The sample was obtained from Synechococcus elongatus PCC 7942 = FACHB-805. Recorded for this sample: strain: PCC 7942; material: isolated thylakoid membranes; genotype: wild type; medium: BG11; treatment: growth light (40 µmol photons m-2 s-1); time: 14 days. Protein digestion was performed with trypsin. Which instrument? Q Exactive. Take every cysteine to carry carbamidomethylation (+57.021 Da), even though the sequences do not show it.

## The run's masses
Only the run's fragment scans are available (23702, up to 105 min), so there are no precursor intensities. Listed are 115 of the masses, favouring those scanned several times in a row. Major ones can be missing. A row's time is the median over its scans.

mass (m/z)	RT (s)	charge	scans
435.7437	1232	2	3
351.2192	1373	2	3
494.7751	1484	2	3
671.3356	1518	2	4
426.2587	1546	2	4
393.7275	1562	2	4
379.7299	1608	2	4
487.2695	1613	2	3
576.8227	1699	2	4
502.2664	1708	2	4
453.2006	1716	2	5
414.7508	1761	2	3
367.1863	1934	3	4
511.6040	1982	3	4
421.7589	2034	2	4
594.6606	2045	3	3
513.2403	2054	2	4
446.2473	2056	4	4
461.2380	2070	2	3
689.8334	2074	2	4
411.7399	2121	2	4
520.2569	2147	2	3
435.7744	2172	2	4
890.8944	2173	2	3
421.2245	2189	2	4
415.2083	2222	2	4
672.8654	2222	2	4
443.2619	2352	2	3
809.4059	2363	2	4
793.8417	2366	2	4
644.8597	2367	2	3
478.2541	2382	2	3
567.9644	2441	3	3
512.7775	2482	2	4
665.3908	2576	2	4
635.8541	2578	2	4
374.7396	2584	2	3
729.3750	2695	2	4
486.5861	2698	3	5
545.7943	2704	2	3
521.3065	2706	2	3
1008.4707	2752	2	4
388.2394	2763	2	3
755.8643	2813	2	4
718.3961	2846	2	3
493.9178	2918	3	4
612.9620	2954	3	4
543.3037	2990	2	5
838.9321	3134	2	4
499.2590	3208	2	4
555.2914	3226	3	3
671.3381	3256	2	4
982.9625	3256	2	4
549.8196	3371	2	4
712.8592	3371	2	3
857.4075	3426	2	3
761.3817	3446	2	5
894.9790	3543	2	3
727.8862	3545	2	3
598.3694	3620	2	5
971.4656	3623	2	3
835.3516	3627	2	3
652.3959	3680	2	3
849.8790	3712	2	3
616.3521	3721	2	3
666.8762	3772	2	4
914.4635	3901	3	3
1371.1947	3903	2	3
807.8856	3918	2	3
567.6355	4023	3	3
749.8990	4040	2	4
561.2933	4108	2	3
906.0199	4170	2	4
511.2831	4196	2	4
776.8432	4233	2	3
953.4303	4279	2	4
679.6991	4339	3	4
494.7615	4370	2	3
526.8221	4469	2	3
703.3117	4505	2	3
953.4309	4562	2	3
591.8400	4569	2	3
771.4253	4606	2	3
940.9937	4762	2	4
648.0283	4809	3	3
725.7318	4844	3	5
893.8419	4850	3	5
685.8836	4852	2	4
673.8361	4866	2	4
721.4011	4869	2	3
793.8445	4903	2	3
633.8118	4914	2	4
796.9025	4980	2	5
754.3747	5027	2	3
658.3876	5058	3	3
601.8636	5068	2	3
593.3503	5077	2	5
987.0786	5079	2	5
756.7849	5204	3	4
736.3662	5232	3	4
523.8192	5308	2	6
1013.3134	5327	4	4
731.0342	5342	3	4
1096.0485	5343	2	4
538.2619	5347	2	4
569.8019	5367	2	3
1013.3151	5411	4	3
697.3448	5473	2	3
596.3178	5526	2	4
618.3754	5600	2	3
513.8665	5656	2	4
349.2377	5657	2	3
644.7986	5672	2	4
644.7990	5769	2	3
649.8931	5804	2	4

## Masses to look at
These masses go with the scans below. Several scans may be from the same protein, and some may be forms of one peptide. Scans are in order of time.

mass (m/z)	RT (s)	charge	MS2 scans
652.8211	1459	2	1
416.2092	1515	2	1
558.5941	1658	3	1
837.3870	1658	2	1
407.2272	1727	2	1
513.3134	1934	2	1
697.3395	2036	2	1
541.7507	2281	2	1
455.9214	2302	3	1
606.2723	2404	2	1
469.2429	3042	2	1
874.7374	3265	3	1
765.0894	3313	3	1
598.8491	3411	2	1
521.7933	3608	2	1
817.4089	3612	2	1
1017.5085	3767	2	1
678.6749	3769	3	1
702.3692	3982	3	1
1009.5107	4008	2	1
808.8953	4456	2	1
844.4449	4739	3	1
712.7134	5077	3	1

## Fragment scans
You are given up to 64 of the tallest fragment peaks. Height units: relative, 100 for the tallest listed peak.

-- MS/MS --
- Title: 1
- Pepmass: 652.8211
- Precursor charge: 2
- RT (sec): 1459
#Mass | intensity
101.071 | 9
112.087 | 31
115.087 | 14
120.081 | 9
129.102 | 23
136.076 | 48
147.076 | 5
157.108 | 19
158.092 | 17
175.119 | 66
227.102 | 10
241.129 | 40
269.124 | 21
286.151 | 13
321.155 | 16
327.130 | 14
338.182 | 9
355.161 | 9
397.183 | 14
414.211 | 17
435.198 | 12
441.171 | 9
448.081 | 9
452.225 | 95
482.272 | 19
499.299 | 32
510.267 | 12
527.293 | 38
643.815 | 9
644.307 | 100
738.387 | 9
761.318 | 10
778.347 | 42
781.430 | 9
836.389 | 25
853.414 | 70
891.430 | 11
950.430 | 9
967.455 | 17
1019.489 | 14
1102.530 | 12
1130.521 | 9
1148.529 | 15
What it could be:
1. REQLPNDNYR, 99%
Annotation: 175.119 = y1+; 338.182 = y2+; 452.225 = y3+; 778.347 = y6+; 891.430 = y7+; 1019.489 = y8+; 1148.529 = y9+; 286.151 = b2+; 414.211 = b3+; 527.293 = b4+; 738.387 = b6+; 853.414 = b7+; 967.455 = b8+; 1130.521 = b9+; 157.108 = y1-H2O+; 158.092 = y1-NH3+; 321.155 = y2-NH3+; 435.198 = y3-NH3+; 761.318 = y6-NH3+; 269.124 = b2-NH3+; 397.183 = b3-NH3+; 510.267 = b4-NH3+; 836.389 = b7-NH3+; 950.430 = b8-NH3+; 499.299 = a4+; 1102.530 = a9+; 643.815 = prec-H2O++; 644.307 = prec-NH3++; 327.130 = int PND; 441.171 = int PNDN; 101.071 = immonium Q; 112.087 = immonium R-NH3; 136.076 = immonium Y

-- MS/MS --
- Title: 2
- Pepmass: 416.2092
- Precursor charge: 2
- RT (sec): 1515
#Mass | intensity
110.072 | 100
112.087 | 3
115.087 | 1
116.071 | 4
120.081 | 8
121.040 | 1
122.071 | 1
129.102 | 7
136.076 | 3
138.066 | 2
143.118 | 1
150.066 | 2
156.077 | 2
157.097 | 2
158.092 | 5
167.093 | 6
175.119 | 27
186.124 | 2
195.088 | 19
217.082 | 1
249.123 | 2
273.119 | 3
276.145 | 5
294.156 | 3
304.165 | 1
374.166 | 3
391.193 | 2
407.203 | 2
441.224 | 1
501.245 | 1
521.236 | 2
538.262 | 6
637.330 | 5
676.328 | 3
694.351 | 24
What it could be:
1. HGVFTDR, 99%
Annotation: 175.119 = y1+; 391.193 = y3+; 538.262 = y4+; 637.330 = y5+; 694.351 = y6+; 195.088 = b2+; 294.156 = b3+; 441.224 = b4+; 158.092 = y1-NH3+; 273.119 = y2-NH3+; 374.166 = y3-NH3+; 521.236 = y4-NH3+; 276.145 = b3-H2O+; 167.093 = a2+; 407.203 = prec-H2O++; 129.102 = int GV-CO; 157.097 = int GV; 217.082 = int TD; 249.123 = int FT; 304.165 = int GVF; 110.072 = immonium H; 112.087 = immonium R-NH3; 120.081 = immonium F

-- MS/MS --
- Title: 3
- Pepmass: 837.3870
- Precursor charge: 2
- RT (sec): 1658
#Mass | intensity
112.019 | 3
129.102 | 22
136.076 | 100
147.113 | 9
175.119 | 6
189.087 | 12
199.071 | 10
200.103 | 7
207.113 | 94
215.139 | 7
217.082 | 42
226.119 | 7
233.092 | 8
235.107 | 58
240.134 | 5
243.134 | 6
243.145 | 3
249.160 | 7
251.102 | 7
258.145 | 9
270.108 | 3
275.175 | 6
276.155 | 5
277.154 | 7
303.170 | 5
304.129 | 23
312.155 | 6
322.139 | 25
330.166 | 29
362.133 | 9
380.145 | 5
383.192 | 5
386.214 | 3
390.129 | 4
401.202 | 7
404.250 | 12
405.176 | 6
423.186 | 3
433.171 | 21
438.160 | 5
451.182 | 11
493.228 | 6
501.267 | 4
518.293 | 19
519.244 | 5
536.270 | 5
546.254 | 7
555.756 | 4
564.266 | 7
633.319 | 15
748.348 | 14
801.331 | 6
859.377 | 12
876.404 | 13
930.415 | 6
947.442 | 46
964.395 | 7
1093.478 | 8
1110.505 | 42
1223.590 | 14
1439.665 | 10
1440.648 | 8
What it could be:
1. AYSELYAQDDNKEK, 99%
Annotation: 147.113 = y1+; 276.155 = y2+; 404.250 = y3+; 518.293 = y4+; 633.319 = y5+; 748.348 = y6+; 876.404 = y7+; 947.442 = y8+; 1110.505 = y9+; 555.756 = y9++; 1223.590 = y10+; 1439.665 = y12+; 235.107 = b2+; 322.139 = b3+; 451.182 = b4+; 564.266 = b5+; 129.102 = y1-H2O+; 258.145 = y2-H2O+; 501.267 = y4-NH3+; 859.377 = y7-NH3+; 930.415 = y8-NH3+; 1093.478 = y9-NH3+; 304.129 = b3-H2O+; 433.171 = b4-H2O+; 546.254 = b5-H2O+; 207.113 = a2+; 423.186 = a4+; 536.270 = a5+; 189.087 = int SE-CO; 199.071 = int SE-H2O; 200.103 = int AQ; 215.139 = int EL-CO; 217.082 = int SE; 233.092 = int YS-H2O; 243.134 = int EL; 243.145 = int NK; 249.160 = int LY-CO; 251.102 = int YS; 277.154 = int LY; 312.155 = int SEL-H2O; 330.166 = int SEL; 362.133 = int YSE-H2O; 380.145 = int YSE; 493.228 = int YSEL; 136.076 = immonium Y

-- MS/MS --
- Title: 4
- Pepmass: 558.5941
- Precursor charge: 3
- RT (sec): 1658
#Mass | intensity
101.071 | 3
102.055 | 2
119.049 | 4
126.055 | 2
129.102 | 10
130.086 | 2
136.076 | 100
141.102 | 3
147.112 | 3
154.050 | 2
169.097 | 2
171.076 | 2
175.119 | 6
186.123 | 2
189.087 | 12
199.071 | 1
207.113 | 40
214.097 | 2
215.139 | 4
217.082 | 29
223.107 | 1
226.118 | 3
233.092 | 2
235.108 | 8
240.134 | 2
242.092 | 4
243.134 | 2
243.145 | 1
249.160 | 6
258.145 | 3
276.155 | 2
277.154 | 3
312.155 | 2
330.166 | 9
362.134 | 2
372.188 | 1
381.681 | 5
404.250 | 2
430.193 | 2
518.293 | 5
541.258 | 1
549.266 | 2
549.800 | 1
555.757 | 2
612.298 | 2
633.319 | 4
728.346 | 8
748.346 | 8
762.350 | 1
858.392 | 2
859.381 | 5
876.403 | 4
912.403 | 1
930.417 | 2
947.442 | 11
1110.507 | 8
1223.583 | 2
Same neutral mass as scan 3, in a different charge state and at about the same time. Recurring here: scan 3's y4+, y5+, y6+, y7+, y8+, y9+, y9++ and y10+.
What it could be:
1. AYSELYAQDDNKEK, 99%
Annotation: 147.112 = y1+; 276.155 = y2+; 404.250 = y3+; 518.293 = y4+; 633.319 = y5+; 748.346 = y6+; 876.403 = y7+; 947.442 = y8+; 1110.507 = y9+; 555.757 = y9++; 1223.583 = y10+; 612.298 = y10++; 235.108 = b2+; 129.102 = y1-H2O+; 130.086 = y1-NH3+; 258.145 = y2-H2O+; 858.392 = y7-H2O+; 859.381 = y7-NH3+; 430.193 = y7-NH3++; 930.417 = y8-NH3+; 207.113 = a2+; 189.087 = int SE-CO; 199.071 = int SE-H2O; 215.139 = int EL-CO; 217.082 = int SE; 243.134 = int EL; 243.145 = int NK; 249.160 = int LY-CO; 277.154 = int LY; 312.155 = int SEL-H2O; 330.166 = int SEL; 372.188 = int NKE; 101.071 = immonium Q; 102.055 = immonium E; 136.076 = immonium Y

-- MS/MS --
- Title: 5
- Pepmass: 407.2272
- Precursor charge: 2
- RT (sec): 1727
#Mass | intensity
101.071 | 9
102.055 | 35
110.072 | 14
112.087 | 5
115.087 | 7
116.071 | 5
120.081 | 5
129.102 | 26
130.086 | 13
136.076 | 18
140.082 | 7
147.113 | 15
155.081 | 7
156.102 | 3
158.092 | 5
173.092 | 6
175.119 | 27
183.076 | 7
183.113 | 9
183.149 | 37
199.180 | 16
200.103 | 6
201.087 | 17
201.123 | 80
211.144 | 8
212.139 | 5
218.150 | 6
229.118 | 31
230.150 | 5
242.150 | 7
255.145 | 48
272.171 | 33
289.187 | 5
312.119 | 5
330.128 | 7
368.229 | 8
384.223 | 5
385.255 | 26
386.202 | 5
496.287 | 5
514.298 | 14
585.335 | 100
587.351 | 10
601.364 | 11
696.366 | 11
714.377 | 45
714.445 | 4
What it could be:
1. VEAELPR, 99%
Annotation: 175.119 = y1+; 272.171 = y2+; 385.255 = y3+; 514.298 = y4+; 585.335 = y5+; 714.377 = y6+; 229.118 = b2+; 158.092 = y1-NH3+; 255.145 = y2-NH3+; 368.229 = y3-NH3+; 496.287 = y4-H2O+; 696.366 = y6-H2O+; 201.123 = a2+; 173.092 = int EA-CO; 183.076 = int EA-H2O; 183.149 = int LP-CO; 201.087 = int EA; 211.144 = int LP; 312.119 = int EAE-H2O; 330.128 = int EAE; 102.055 = immonium E; 112.087 = immonium R-NH3

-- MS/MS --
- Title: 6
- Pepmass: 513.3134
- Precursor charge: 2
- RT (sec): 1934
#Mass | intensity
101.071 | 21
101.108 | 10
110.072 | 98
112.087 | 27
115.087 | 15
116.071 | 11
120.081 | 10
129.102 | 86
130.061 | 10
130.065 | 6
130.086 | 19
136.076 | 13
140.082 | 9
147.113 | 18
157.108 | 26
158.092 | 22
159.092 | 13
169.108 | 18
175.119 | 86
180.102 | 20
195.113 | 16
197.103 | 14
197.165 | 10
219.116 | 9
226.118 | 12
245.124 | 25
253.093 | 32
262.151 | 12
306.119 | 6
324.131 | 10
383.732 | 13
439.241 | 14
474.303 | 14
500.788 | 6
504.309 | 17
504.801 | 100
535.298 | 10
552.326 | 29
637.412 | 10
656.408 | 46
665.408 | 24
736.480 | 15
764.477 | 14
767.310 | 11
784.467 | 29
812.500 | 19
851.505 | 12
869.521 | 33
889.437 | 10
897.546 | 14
What it could be:
1. RGPQLIVSR, 99%
Annotation: 175.119 = y1+; 262.151 = y2+; 474.303 = y4+; 812.500 = y7+; 869.521 = y8+; 439.241 = b4+; 552.326 = b5+; 665.408 = b6+; 764.477 = b7+; 851.505 = b8+; 157.108 = y1-H2O+; 158.092 = y1-NH3+; 245.124 = y2-NH3+; 197.103 = b2-NH3+; 535.298 = b5-NH3+; 637.412 = a6+; 736.480 = a7+; 504.309 = prec-H2O++; 504.801 = prec-NH3++; 101.071 = immonium Q; 112.087 = immonium R-NH3

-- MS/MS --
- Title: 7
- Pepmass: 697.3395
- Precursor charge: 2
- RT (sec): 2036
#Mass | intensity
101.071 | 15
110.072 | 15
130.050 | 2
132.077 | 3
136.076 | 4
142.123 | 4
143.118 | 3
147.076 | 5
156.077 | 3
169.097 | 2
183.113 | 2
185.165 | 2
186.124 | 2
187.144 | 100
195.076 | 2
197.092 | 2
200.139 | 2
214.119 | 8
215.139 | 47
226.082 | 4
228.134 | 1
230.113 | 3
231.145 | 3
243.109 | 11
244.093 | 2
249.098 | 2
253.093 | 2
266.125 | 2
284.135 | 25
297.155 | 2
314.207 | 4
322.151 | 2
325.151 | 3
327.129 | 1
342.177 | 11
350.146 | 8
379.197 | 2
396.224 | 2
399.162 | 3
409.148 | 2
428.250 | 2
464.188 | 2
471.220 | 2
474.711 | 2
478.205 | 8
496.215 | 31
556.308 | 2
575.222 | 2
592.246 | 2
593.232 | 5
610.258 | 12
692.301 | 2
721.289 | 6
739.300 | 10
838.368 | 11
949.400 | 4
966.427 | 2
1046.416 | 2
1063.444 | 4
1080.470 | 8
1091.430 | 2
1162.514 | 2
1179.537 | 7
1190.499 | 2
What it could be:
1. TIVNQVENPDHQ, 99%
Annotation: 147.076 = y1+; 284.135 = y2+; 399.162 = y3+; 496.215 = y4+; 610.258 = y5+; 739.300 = y6+; 838.368 = y7+; 966.427 = y8+; 1080.470 = y9+; 1179.537 = y10+; 215.139 = b2+; 314.207 = b3+; 428.250 = b4+; 556.308 = b5+; 130.050 = y1-NH3+; 266.125 = y2-H2O+; 478.205 = y4-H2O+; 592.246 = y5-H2O+; 593.232 = y5-NH3+; 721.289 = y6-H2O+; 949.400 = y8-NH3+; 474.711 = y8-H2O++; 1063.444 = y9-NH3+; 1162.514 = y10-NH3+; 187.144 = a2+; 186.124 = int VN-CO; 200.139 = int QV-CO; 214.119 = int VN; 226.082 = int EN-H2O; 228.134 = int QV; 243.109 = int NQ; 244.093 = int EN; 253.093 = int DH; 327.129 = int NPD; 342.177 = int VNQ; 350.146 = int PDH; 464.188 = int NPDH; 471.220 = int NQVE; 101.071 = immonium Q; 110.072 = immonium H

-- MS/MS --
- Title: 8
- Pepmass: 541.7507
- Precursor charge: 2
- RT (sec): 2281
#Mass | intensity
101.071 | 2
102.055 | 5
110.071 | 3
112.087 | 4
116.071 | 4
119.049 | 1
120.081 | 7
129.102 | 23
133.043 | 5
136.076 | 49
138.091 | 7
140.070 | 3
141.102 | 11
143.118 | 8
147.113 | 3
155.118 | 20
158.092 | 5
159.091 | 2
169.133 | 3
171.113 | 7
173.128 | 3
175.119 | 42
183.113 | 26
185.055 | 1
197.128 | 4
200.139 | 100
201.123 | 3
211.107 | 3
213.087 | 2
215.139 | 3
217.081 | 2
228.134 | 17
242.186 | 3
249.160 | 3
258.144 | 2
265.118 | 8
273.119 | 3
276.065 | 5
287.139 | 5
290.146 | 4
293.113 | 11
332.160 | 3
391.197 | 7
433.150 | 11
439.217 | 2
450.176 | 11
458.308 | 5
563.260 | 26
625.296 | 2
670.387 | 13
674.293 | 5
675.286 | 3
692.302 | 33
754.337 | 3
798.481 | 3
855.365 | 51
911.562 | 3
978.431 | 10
What it could be:
1. NLYEICDR, 99%
Annotation: 175.119 = y1+; 290.146 = y2+; 450.176 = y3+; 563.260 = y4+; 692.302 = y5+; 855.365 = y6+; 228.134 = b2+; 391.197 = b3+; 158.092 = y1-NH3+; 273.119 = y2-NH3+; 433.150 = y3-NH3+; 674.293 = y5-H2O+; 211.107 = b2-NH3+; 200.139 = a2+; 265.118 = int YE-CO; 276.065 = int CD; 293.113 = int YE; 102.055 = immonium E; 112.087 = immonium R-NH3; 133.043 = immonium C(cam); 136.076 = immonium Y

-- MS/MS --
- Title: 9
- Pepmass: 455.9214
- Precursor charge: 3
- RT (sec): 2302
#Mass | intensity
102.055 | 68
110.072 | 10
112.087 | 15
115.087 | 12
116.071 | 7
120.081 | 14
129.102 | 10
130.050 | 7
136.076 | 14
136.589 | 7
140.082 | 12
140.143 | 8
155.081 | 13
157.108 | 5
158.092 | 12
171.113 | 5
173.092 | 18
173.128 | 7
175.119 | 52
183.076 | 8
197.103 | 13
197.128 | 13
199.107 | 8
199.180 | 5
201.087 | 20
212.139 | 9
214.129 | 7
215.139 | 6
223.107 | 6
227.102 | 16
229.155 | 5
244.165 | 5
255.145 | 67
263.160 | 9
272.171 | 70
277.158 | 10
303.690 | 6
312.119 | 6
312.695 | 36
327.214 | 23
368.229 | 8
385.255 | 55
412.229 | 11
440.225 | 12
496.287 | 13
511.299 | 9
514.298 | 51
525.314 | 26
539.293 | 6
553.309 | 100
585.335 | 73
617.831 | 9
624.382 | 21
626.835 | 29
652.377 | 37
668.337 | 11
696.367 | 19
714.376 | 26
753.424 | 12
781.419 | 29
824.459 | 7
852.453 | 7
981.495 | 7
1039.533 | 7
Relative to scan 5, this peptide measures about 552.30 Da heavier. Shared peaks include that scan's y1+, y2+, y3+, y4+, y5+ and y6+. Moved by the same mass: that scan's b2+ to 781.419 (b7+ here).
What it could be:
1. LGRPEVEAELPR, 99%
Annotation: 175.119 = y1+; 272.171 = y2+; 136.589 = y2++; 385.255 = y3+; 514.298 = y4+; 585.335 = y5+; 714.376 = y6+; 1039.533 = y9+; 626.835 = y11++; 171.113 = b2+; 327.214 = b3+; 553.309 = b5+; 277.158 = b5++; 652.377 = b6+; 781.419 = b7+; 852.453 = b8+; 981.495 = b9+; 157.108 = y1-H2O+; 158.092 = y1-NH3+; 255.145 = y2-NH3+; 368.229 = y3-NH3+; 496.287 = y4-H2O+; 696.367 = y6-H2O+; 617.831 = y11-H2O++; 525.314 = a5+; 624.382 = a6+; 753.424 = a7+; 824.459 = a8+; 173.092 = int EA-CO; 183.076 = int EA-H2O; 199.107 = int PE-CO; 201.087 = int EA; 214.129 = int GR; 227.102 = int PE; 440.225 = int GRPE; 102.055 = immonium E; 112.087 = immonium R-NH3

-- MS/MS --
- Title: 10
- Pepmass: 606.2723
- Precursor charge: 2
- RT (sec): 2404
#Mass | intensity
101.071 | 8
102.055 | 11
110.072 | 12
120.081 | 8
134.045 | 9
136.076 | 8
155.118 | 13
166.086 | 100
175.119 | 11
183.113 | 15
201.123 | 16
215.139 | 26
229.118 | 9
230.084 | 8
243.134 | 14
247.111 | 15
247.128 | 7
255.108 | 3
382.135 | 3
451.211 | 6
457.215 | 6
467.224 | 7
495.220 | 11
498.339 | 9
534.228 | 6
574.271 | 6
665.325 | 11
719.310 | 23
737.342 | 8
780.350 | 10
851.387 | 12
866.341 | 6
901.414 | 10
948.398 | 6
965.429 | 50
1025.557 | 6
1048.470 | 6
What it could be:
1. VM[Oxidation]NADRFDLD, 99%
Annotation: 134.045 = y1+; 247.128 = y2+; 665.325 = y5+; 780.350 = y6+; 851.387 = y7+; 247.111 = b2+; 229.118 = y2-H2O+; 1048.470 = y9-CH4SO+; 183.113 = b2-CH4SO+; 901.414 = b8-CH4SO+; 574.271 = prec-CH4SO++; 457.215 = int NADR; 534.228 = int DRFD; 120.081 = immonium F

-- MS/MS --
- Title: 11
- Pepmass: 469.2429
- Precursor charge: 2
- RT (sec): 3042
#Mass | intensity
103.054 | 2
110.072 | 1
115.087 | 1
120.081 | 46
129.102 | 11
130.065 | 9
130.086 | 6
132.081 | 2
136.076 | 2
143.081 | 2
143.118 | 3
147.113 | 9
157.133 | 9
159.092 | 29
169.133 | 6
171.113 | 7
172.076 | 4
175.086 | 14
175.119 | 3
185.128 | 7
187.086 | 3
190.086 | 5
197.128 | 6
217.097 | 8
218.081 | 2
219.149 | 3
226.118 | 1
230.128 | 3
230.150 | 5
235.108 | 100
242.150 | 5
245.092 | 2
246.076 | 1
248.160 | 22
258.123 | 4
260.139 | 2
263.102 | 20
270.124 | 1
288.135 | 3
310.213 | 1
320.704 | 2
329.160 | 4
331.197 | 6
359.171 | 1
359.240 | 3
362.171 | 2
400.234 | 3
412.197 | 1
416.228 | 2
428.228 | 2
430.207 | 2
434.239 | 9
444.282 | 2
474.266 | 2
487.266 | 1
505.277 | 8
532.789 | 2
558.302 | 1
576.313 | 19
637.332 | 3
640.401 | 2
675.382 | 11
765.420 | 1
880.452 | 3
What it could be:
1. DFVAAWTK, 99%
Annotation: 147.113 = y1+; 248.160 = y2+; 434.239 = y3+; 505.277 = y4+; 576.313 = y5+; 675.382 = y6+; 263.102 = b2+; 362.171 = b3+; 129.102 = y1-H2O+; 130.086 = y1-NH3+; 230.150 = y2-H2O+; 416.228 = y3-H2O+; 487.266 = y4-H2O+; 558.302 = y5-H2O+; 245.092 = b2-H2O+; 235.108 = a2+; 115.087 = int AA-CO; 143.081 = int AA; 143.118 = int VA-CO; 171.113 = int VA; 230.128 = int AW-CO; 242.150 = int VAA; 258.123 = int AW; 260.139 = int WT-CO; 270.124 = int WT-H2O; 288.135 = int WT; 329.160 = int AAW; 359.171 = int AWT; 428.228 = int VAAW; 430.207 = int AAWT; 120.081 = immonium F; 159.092 = immonium W
Likely also present: FPVALDKYDLAR, charge 3, m/z 469.93; its peaks: 175.119 = y1+; 359.240 = y3+; 474.266 = y4+; 637.332 = y5+; 765.420 = y6+; 880.452 = y7+

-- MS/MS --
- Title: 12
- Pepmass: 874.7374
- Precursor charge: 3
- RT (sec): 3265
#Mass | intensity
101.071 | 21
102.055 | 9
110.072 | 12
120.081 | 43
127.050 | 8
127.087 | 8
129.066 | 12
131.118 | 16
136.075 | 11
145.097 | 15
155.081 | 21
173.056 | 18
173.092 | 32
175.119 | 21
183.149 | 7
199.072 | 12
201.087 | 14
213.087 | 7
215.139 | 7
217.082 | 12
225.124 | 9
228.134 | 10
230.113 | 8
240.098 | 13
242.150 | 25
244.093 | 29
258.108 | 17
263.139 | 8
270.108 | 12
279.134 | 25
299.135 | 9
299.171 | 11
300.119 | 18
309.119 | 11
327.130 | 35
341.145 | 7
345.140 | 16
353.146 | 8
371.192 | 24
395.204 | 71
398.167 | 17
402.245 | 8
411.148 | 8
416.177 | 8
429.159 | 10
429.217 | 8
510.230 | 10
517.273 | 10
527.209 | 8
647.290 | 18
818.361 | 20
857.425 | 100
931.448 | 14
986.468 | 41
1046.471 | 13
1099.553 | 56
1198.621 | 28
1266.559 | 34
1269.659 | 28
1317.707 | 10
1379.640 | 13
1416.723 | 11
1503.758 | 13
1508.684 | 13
What it could be:
1. GDATAEQTDTESFAVLEPIHDGYR, 99%
Annotation: 175.119 = y1+; 395.204 = y3+; 510.230 = y4+; 647.290 = y5+; 857.425 = y7+; 429.217 = y7++; 986.468 = y8+; 1099.553 = y9+; 1198.621 = y10+; 1269.659 = y11+; 1416.723 = y12+; 1503.758 = y13+; 173.056 = b2+; 244.093 = b3+; 345.140 = b4+; 416.177 = b5+; 327.130 = b4-H2O+; 398.167 = b5-H2O+; 527.209 = b6-H2O+; 145.097 = int AT-CO; 155.081 = int AT-H2O; 173.092 = int AT; 199.072 = int TD-H2O; 201.087 = int AE; 217.082 = int TD; 230.113 = int QT; 240.098 = int EQ-H2O; 258.108 = int EQ; 101.071 = immonium Q; 102.055 = immonium E; 110.072 = immonium H; 120.081 = immonium F; 136.075 = immonium Y

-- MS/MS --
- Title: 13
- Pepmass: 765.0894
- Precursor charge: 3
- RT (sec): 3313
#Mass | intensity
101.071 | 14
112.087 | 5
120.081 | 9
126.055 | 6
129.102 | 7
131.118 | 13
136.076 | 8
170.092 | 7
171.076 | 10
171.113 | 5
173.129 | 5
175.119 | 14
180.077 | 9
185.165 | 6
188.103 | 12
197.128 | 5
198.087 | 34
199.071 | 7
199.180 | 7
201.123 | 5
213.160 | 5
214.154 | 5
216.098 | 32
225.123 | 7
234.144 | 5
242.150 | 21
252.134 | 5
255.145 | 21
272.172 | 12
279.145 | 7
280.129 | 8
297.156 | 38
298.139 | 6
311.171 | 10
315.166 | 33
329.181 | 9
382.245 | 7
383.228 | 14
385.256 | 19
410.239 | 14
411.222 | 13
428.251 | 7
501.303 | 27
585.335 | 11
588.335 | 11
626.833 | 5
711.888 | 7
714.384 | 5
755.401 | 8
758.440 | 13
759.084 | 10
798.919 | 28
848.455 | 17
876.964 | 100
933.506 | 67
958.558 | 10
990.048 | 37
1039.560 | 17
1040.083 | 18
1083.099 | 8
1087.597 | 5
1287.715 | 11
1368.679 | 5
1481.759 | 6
Compared with scan 9, the neutral mass is about 927.50 Da heavier. Shared peaks include scan 9's y1+, y2+, y3+, y5+, y6+ and y11++.
What it could be:
1. QSVILGVSSGLGRPEVEAELPR, 99%
Annotation: 175.119 = y1+; 272.172 = y2+; 385.256 = y3+; 585.335 = y5+; 714.384 = y6+; 626.833 = y11++; 711.888 = y13++; 755.401 = y14++; 798.919 = y15++; 848.455 = y16++; 876.964 = y17++; 933.506 = y18++; 990.048 = y19++; 1083.099 = y21++; 216.098 = b2+; 315.166 = b3+; 428.251 = b4+; 255.145 = y2-NH3+; 198.087 = b2-H2O+; 199.071 = b2-NH3+; 297.156 = b3-H2O+; 298.139 = b3-NH3+; 410.239 = b4-H2O+; 411.222 = b4-NH3+; 101.071 = a1+; 188.103 = a2+; 759.084 = prec-H2O+++; 171.113 = int LG; 185.165 = int VI-CO; 213.160 = int VI; 112.087 = immonium R-NH3

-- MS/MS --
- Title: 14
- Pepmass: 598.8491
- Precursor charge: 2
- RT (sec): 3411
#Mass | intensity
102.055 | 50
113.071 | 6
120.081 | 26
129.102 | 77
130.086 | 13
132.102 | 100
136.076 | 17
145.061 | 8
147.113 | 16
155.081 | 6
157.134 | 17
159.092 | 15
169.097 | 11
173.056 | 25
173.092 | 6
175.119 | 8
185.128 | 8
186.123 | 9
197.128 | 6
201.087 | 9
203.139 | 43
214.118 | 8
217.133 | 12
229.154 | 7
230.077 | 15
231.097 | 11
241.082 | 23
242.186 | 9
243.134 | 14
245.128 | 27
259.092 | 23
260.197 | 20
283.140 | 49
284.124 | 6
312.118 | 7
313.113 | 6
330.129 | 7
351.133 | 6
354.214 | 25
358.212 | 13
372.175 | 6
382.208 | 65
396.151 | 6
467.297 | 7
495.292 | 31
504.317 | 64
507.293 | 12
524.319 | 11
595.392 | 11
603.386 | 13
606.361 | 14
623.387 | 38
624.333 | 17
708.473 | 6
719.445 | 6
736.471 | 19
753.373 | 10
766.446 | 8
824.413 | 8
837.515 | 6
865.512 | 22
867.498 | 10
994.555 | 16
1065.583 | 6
What it could be:
1. KLPANVIEEAL, 99%
Annotation: 132.102 = y1+; 203.139 = y2+; 242.186 = b2+; 524.319 = b5+; 623.387 = b6+; 736.471 = b7+; 865.512 = b8+; 994.555 = b9+; 1065.583 = b10+; 185.128 = y2-H2O+; 507.293 = b5-NH3+; 606.361 = b6-NH3+; 719.445 = b7-NH3+; 595.392 = a6+; 708.473 = a7+; 837.515 = a8+; 283.140 = int PAN; 312.118 = int EEA-H2O; 330.129 = int EEA; 372.175 = int IEE; 382.208 = int PANV; 495.292 = int PANVI; 624.333 = int PANVIE; 102.055 = immonium E

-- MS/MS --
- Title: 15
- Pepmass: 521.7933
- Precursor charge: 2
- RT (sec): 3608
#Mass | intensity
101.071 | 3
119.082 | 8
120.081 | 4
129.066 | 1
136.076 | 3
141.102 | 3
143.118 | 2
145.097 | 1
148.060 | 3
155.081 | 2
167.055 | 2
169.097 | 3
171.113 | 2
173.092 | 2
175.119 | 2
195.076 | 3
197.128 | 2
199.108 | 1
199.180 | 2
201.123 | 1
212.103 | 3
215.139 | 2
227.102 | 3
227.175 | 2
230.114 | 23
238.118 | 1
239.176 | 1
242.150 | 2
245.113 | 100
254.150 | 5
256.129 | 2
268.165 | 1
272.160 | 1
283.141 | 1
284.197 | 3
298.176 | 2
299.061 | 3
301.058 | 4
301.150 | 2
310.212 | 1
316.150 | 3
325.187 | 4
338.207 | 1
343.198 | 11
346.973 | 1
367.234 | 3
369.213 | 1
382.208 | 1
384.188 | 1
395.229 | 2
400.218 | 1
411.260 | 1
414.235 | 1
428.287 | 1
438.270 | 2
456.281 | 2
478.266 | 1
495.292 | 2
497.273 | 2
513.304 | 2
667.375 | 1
What it could be:
1. TQLLGLTAPE, 99%
Annotation: 148.060 = y1+; 245.113 = y2+; 316.150 = y3+; 230.114 = b2+; 343.198 = b3+; 456.281 = b4+; 513.304 = b5+; 227.102 = y2-H2O+; 212.103 = b2-H2O+; 325.187 = b3-H2O+; 438.270 = b4-H2O+; 495.292 = b5-H2O+; 428.287 = a4+; 141.102 = int AP-CO; 143.118 = int LG-CO; 145.097 = int TA-CO; 155.081 = int TA-H2O; 169.097 = int AP; 171.113 = int LG; 173.092 = int TA; 197.128 = int LT-H2O; 199.180 = int LL-CO; 215.139 = int LT; 227.175 = int LL; 242.150 = int QL; 254.150 = int GLT-H2O; 272.160 = int GLT; 284.197 = int LLG; 101.071 = immonium Q

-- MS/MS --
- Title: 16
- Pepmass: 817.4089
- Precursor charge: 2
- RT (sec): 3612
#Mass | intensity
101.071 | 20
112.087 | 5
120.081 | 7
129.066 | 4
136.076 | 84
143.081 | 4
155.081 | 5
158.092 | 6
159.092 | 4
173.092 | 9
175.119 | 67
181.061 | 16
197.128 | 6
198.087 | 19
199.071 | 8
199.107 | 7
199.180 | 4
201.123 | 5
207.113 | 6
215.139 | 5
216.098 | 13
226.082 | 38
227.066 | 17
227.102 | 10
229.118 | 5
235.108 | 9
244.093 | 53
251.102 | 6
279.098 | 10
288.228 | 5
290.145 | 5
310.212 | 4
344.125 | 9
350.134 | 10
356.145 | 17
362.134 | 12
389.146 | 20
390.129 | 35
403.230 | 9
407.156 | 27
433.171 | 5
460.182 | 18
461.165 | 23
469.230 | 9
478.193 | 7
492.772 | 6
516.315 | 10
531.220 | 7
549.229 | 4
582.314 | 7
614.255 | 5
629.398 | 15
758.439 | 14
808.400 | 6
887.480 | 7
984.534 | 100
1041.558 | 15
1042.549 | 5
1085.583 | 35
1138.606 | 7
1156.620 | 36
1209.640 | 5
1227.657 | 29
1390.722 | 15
What it could be:
1. QDYAATPEELLLDR, 99%
Annotation: 175.119 = y1+; 290.145 = y2+; 403.230 = y3+; 516.315 = y4+; 629.398 = y5+; 758.439 = y6+; 887.480 = y7+; 984.534 = y8+; 492.772 = y8++; 1085.583 = y9+; 1156.620 = y10+; 1227.657 = y11+; 1390.722 = y12+; 244.093 = b2+; 407.156 = b3+; 478.193 = b4+; 549.229 = b5+; 158.092 = y1-NH3+; 1138.606 = y10-H2O+; 1209.640 = y11-H2O+; 226.082 = b2-H2O+; 227.066 = b2-NH3+; 389.146 = b3-H2O+; 390.129 = b3-NH3+; 460.182 = b4-H2O+; 461.165 = b4-NH3+; 531.220 = b5-H2O+; 101.071 = a1+; 216.098 = a2+; 808.400 = prec-H2O++; 143.081 = int AA; 155.081 = int AT-H2O; 173.092 = int AT; 199.107 = int TP; 201.123 = int LD-CO; 207.113 = int YA-CO; 227.102 = int PE; 229.118 = int LD; 235.108 = int YA; 251.102 = int DY-CO; 279.098 = int DY; 350.134 = int DYA; 356.145 = int PEE; 469.230 = int PEEL; 582.314 = int PEELL; 112.087 = immonium R-NH3; 136.076 = immonium Y

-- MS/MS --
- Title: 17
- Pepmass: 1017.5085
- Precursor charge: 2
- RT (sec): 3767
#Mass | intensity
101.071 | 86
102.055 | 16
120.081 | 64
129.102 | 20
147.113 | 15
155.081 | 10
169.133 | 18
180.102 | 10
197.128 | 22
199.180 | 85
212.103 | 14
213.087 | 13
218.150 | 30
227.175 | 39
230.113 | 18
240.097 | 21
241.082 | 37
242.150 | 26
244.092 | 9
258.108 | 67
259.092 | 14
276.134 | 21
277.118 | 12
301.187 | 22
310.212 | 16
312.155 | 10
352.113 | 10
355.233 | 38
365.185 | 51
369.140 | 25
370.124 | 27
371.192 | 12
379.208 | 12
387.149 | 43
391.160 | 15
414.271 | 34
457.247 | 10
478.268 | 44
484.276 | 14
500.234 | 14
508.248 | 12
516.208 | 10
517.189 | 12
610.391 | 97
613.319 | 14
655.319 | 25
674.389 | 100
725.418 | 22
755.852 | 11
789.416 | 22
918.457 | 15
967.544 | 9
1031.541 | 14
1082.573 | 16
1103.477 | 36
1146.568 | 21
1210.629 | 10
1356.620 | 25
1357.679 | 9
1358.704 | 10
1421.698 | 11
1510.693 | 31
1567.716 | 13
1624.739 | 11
What it could be:
1. LIQEEFQDLEDPVLM[Oxidation]AK, 99%
Annotation: 147.113 = y1+; 218.150 = y2+; 365.185 = y3+; 478.268 = y4+; 674.389 = y6+; 789.416 = y7+; 918.457 = y8+; 1031.541 = y9+; 1146.568 = y10+; 1421.698 = y12+; 227.175 = b2+; 355.233 = b3+; 484.276 = b4+; 613.319 = b5+; 129.102 = y1-H2O+; 301.187 = y3-CH4SO+; 414.271 = y4-CH4SO+; 610.391 = y6-CH4SO+; 725.418 = y7-CH4SO+; 967.544 = y9-CH4SO+; 1082.573 = y10-CH4SO+; 1210.629 = y11-CH4SO+; 199.180 = a2+; 310.212 = int PVL; 312.155 = int DPV; 369.140 = int QEE-H2O; 371.192 = int IQE; 387.149 = int QEE; 391.160 = int FQD; 457.247 = int PVLM[Oxidation]; 500.234 = int IQEE; 101.071 = immonium Q; 102.055 = immonium E; 120.081 = immonium F

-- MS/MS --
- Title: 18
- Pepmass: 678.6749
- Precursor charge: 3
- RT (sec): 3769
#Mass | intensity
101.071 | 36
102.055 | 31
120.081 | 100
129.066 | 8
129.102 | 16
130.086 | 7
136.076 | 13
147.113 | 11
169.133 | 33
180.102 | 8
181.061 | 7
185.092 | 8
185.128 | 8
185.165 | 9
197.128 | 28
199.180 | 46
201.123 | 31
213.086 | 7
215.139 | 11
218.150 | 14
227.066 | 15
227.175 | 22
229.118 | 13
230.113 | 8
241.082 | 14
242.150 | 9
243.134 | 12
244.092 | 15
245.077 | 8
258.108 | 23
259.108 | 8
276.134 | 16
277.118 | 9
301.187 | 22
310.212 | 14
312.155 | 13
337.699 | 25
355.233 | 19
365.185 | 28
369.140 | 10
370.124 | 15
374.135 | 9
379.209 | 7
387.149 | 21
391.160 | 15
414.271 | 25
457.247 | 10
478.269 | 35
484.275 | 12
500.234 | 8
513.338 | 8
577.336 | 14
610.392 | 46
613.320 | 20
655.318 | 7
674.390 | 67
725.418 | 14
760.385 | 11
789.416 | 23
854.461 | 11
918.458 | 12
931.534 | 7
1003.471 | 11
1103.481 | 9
The same neutral mass as scan 17, at another charge and at about the same time. Recurring here: that scan's b5+, y1+, y2+, y3+, y4+, y6+, y7+ and y8+.
What it could be:
1. LIQEEFQDLEDPVLM[Oxidation]AK, 99%
Annotation: 147.113 = y1+; 218.150 = y2+; 365.185 = y3+; 478.269 = y4+; 577.336 = y5+; 674.390 = y6+; 337.699 = y6++; 789.416 = y7+; 918.458 = y8+; 227.175 = b2+; 355.233 = b3+; 484.275 = b4+; 613.320 = b5+; 760.385 = b6+; 1003.471 = b8+; 129.102 = y1-H2O+; 130.086 = y1-NH3+; 201.123 = y2-NH3+; 301.187 = y3-CH4SO+; 414.271 = y4-CH4SO+; 513.338 = y5-CH4SO+; 610.392 = y6-CH4SO+; 725.418 = y7-CH4SO+; 854.461 = y8-CH4SO+; 199.180 = a2+; 169.133 = int PV-CO; 185.092 = int DP-CO; 197.128 = int PV; 213.086 = int DP; 215.139 = int LE-CO; 227.066 = int ED-H2O; 229.118 = int DL; 230.113 = int QE-CO; 242.150 = int IQ; 243.134 = int LE; 244.092 = int QD; 245.077 = int ED; 258.108 = int QE; 259.108 = int EF-H2O; 276.134 = int FQ; 277.118 = int EF; 310.212 = int PVL; 312.155 = int DPV; 369.140 = int QEE-H2O; 387.149 = int QEE; 391.160 = int FQD; 457.247 = int PVLM[Oxidation]; 500.234 = int IQEE; 101.071 = immonium Q; 102.055 = immonium E; 120.081 = immonium F

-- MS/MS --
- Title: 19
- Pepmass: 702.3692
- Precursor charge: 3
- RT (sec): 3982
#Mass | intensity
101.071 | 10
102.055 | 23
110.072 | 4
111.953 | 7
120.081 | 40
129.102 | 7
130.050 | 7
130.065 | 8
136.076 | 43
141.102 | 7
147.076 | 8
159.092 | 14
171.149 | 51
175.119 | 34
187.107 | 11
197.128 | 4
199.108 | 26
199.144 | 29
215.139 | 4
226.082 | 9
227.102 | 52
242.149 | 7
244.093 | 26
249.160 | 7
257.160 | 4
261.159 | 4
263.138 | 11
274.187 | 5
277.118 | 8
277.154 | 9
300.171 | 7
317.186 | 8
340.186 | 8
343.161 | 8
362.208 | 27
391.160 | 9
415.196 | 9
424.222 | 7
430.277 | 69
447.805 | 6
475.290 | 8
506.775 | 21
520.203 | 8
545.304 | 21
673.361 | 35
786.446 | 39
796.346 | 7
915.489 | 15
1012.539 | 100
What it could be:
1. VVYLFENEVPEIQDGVVR, 99%
Annotation: 175.119 = y1+; 274.187 = y2+; 430.277 = y4+; 545.304 = y5+; 673.361 = y6+; 786.446 = y7+; 915.489 = y8+; 1012.539 = y9+; 506.775 = y9++; 199.144 = b2+; 362.208 = b3+; 475.290 = b4+; 257.160 = y2-NH3+; 171.149 = a2+; 197.128 = int VP; 199.108 = int PE-CO; 226.082 = int EN-H2O; 227.102 = int PE; 242.149 = int IQ; 244.093 = int EN; 249.160 = int YL-CO; 261.159 = int LF; 263.138 = int VY; 277.118 = int FE; 277.154 = int YL; 340.186 = int PEI; 343.161 = int NEV; 391.160 = int FEN; 424.222 = int YLF; 520.203 = int FENE; 101.071 = immonium Q; 102.055 = immonium E; 120.081 = immonium F; 136.076 = immonium Y

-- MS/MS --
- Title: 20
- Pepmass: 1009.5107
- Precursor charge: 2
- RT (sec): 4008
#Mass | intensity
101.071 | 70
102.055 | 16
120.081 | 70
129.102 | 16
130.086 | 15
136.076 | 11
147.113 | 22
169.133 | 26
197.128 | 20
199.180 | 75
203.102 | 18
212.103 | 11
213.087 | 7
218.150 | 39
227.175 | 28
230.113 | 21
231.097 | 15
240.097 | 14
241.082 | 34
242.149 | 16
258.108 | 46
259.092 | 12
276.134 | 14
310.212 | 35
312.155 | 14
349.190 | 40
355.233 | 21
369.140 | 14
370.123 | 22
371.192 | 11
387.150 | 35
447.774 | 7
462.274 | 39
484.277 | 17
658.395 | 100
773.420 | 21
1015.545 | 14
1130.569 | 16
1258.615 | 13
Against scan 17, the neutral mass is about 16.00 Da lighter. Recurring here: scan 17's b2+, b3+, b4+, y1+ and y2+. Moved by the same mass: that scan's y3+ to 349.190, y4+ to 462.274, y6+ to 658.395, y7+ to 773.420, y9+ to 1015.545.
What it could be:
1. LIQEEFQDLEDPVLMAK, 99%
Annotation: 147.113 = y1+; 218.150 = y2+; 349.190 = y3+; 462.274 = y4+; 658.395 = y6+; 773.420 = y7+; 1015.545 = y9+; 1130.569 = y10+; 227.175 = b2+; 355.233 = b3+; 484.277 = b4+; 129.102 = y1-H2O+; 130.086 = y1-NH3+; 199.180 = a2+; 169.133 = int PV-CO; 197.128 = int PV; 213.087 = int DP; 230.113 = int QE-CO; 231.097 = int EE-CO; 240.097 = int QE-H2O; 241.082 = int EE-H2O; 242.149 = int IQ; 258.108 = int QE; 259.092 = int EE; 276.134 = int FQ; 310.212 = int PVL; 312.155 = int DPV; 369.140 = int QEE-H2O; 371.192 = int IQE; 387.150 = int QEE; 101.071 = immonium Q; 102.055 = immonium E; 120.081 = immonium F

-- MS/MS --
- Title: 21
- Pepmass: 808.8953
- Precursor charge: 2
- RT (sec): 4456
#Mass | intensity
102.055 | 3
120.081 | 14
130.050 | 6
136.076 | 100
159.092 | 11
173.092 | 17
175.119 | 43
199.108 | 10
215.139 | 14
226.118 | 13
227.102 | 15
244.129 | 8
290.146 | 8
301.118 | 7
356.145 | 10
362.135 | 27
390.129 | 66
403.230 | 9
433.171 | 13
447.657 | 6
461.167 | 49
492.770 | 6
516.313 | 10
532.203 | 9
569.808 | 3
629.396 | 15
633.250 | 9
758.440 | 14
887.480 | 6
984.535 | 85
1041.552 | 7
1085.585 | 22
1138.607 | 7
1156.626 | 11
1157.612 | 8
Compared with scan 16, the neutral mass is about 17.03 Da lighter. The peaks in common include scan 16's y4+, y5+, y6+, y7+, y8+, y8++, y9+ and y10+. Moved by the same mass: that scan's b3+ to 390.129, b4+ to 461.167, b5+ to 532.203.
What it could be:
1. [Gln->pyro-Glu]-QDYAATPEELLLDR, 99%
Annotation: 175.119 = y1+; 290.146 = y2+; 403.230 = y3+; 516.313 = y4+; 629.396 = y5+; 758.440 = y6+; 887.480 = y7+; 984.535 = y8+; 492.770 = y8++; 1085.585 = y9+; 1156.626 = y10+; 390.129 = b3+; 461.167 = b4+; 532.203 = b5+; 633.250 = b6+; 1138.607 = y10-H2O+; 569.808 = y10-H2O++; 362.135 = a3+; 433.171 = a4+; 173.092 = int AT; 199.108 = int TP; 226.118 = int AAT-H2O; 227.102 = int PE; 244.129 = int AAT; 356.145 = int PEE; 102.055 = immonium E; 136.076 = immonium Y

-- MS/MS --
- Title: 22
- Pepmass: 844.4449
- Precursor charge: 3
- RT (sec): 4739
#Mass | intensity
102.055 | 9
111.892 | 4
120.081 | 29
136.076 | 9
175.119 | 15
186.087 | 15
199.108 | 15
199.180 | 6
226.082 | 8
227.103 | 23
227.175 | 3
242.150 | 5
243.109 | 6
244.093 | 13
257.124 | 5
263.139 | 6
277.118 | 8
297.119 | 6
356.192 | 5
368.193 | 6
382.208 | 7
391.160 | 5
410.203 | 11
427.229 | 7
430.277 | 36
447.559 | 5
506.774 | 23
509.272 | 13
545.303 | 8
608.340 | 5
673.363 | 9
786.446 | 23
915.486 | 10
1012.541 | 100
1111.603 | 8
Against scan 19, the neutral mass is about 426.23 Da heavier. Shared peaks include that scan's y1+, y4+, y5+, y6+, y7+, y8+, y9+ and y9++.
What it could be:
1. ANAGLVVYLFENEVPEIQDGVVR, 98%
Annotation: 175.119 = y1+; 430.277 = y4+; 545.303 = y5+; 673.363 = y6+; 786.446 = y7+; 915.486 = y8+; 1012.541 = y9+; 506.774 = y9++; 1111.603 = y10+; 186.087 = b2+; 257.124 = b3+; 427.229 = b5+; 297.119 = b4-NH3+; 410.203 = b5-NH3+; 509.272 = b6-NH3+; 608.340 = b7-NH3+; 199.108 = int PE-CO; 226.082 = int EN-H2O; 227.103 = int PE; 242.150 = int IQ; 243.109 = int NAG; 244.093 = int EN; 263.139 = int VY; 277.118 = int FE; 356.192 = int NAGL; 391.160 = int FEN; 102.055 = immonium E; 120.081 = immonium F; 136.076 = immonium Y

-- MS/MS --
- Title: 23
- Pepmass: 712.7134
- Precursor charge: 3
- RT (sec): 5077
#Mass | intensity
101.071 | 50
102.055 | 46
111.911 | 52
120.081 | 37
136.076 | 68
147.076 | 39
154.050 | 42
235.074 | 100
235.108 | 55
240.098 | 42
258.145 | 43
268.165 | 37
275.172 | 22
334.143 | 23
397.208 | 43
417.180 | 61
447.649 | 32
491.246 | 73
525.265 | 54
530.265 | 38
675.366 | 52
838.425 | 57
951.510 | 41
What it could be:
1. SM[Oxidation]VTLPGLEQLIYAISEQK, 90%
Annotation: 275.172 = y2+; 491.246 = y4+; 675.366 = y6+; 838.425 = y7+; 951.510 = y8+; 235.074 = b2+; 334.143 = b3+; 258.145 = y2-NH3+; 417.180 = b4-H2O+; 530.265 = b5-H2O+; 235.108 = int YA; 268.165 = int LPG; 397.208 = int PGLE; 525.265 = int PGLEQ; 101.071 = immonium Q; 102.055 = immonium E; 136.076 = immonium Y

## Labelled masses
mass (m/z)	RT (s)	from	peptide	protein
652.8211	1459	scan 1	REQLPNDNYR	nusA
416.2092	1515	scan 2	HGVFTDR	katG
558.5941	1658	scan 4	AYSELYAQDDNKEK	katG
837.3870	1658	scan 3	AYSELYAQDDNKEK	katG
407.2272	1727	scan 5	VEAELPR	nusA
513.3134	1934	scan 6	RGPQLIVSR	nusA
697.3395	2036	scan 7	TIVNQVENPDHQ	nusA
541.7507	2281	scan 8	NLYEICDR	katG
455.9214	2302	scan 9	LGRPEVEAELPR	nusA
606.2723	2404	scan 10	VM[Oxidation]NADRFDLD	katG
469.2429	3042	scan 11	DFVAAWTK	katG
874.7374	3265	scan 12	GDATAEQTDTESFAVLEPIHDGYR	katG
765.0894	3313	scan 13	QSVILGVSSGLGRPEVEAELPR	nusA
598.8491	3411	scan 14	KLPANVIEEAL	nusA
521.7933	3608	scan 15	TQLLGLTAPE	katG
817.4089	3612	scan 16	QDYAATPEELLLDR	katG
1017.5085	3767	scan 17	LIQEEFQDLEDPVLM[Oxidation]AK	nusA
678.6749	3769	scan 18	LIQEEFQDLEDPVLM[Oxidation]AK	nusA
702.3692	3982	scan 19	VVYLFENEVPEIQDGVVR	nusA
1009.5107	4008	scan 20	LIQEEFQDLEDPVLMAK	nusA
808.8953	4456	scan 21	[Gln->pyro-Glu]-QDYAATPEELLLDR	katG
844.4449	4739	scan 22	ANAGLVVYLFENEVPEIQDGVVR	nusA
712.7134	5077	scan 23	SM[Oxidation]VTLPGLEQLIYAISEQK	nusA

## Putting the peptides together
- Scans 1, 5, 6, 7, 9, 13, 14, 17, 18, 19, 20, 22 and 23: 11 peptides of Transcription termination/antitermination protein NusA (nusA, Q31LL7). These scans cover residues 2-31, 78-89, 142-158, 165-196 and 214-245 of its 441 residues.
- Scans 2, 3, 4, 8, 10, 11, 12, 15, 16 and 21: 8 peptides of Catalase-peroxidase (katG, Q31MN3). These scans cover residues 553-576, 581-604, 624-630, 655-662, 686-699 and 703-720 of its 720 residues.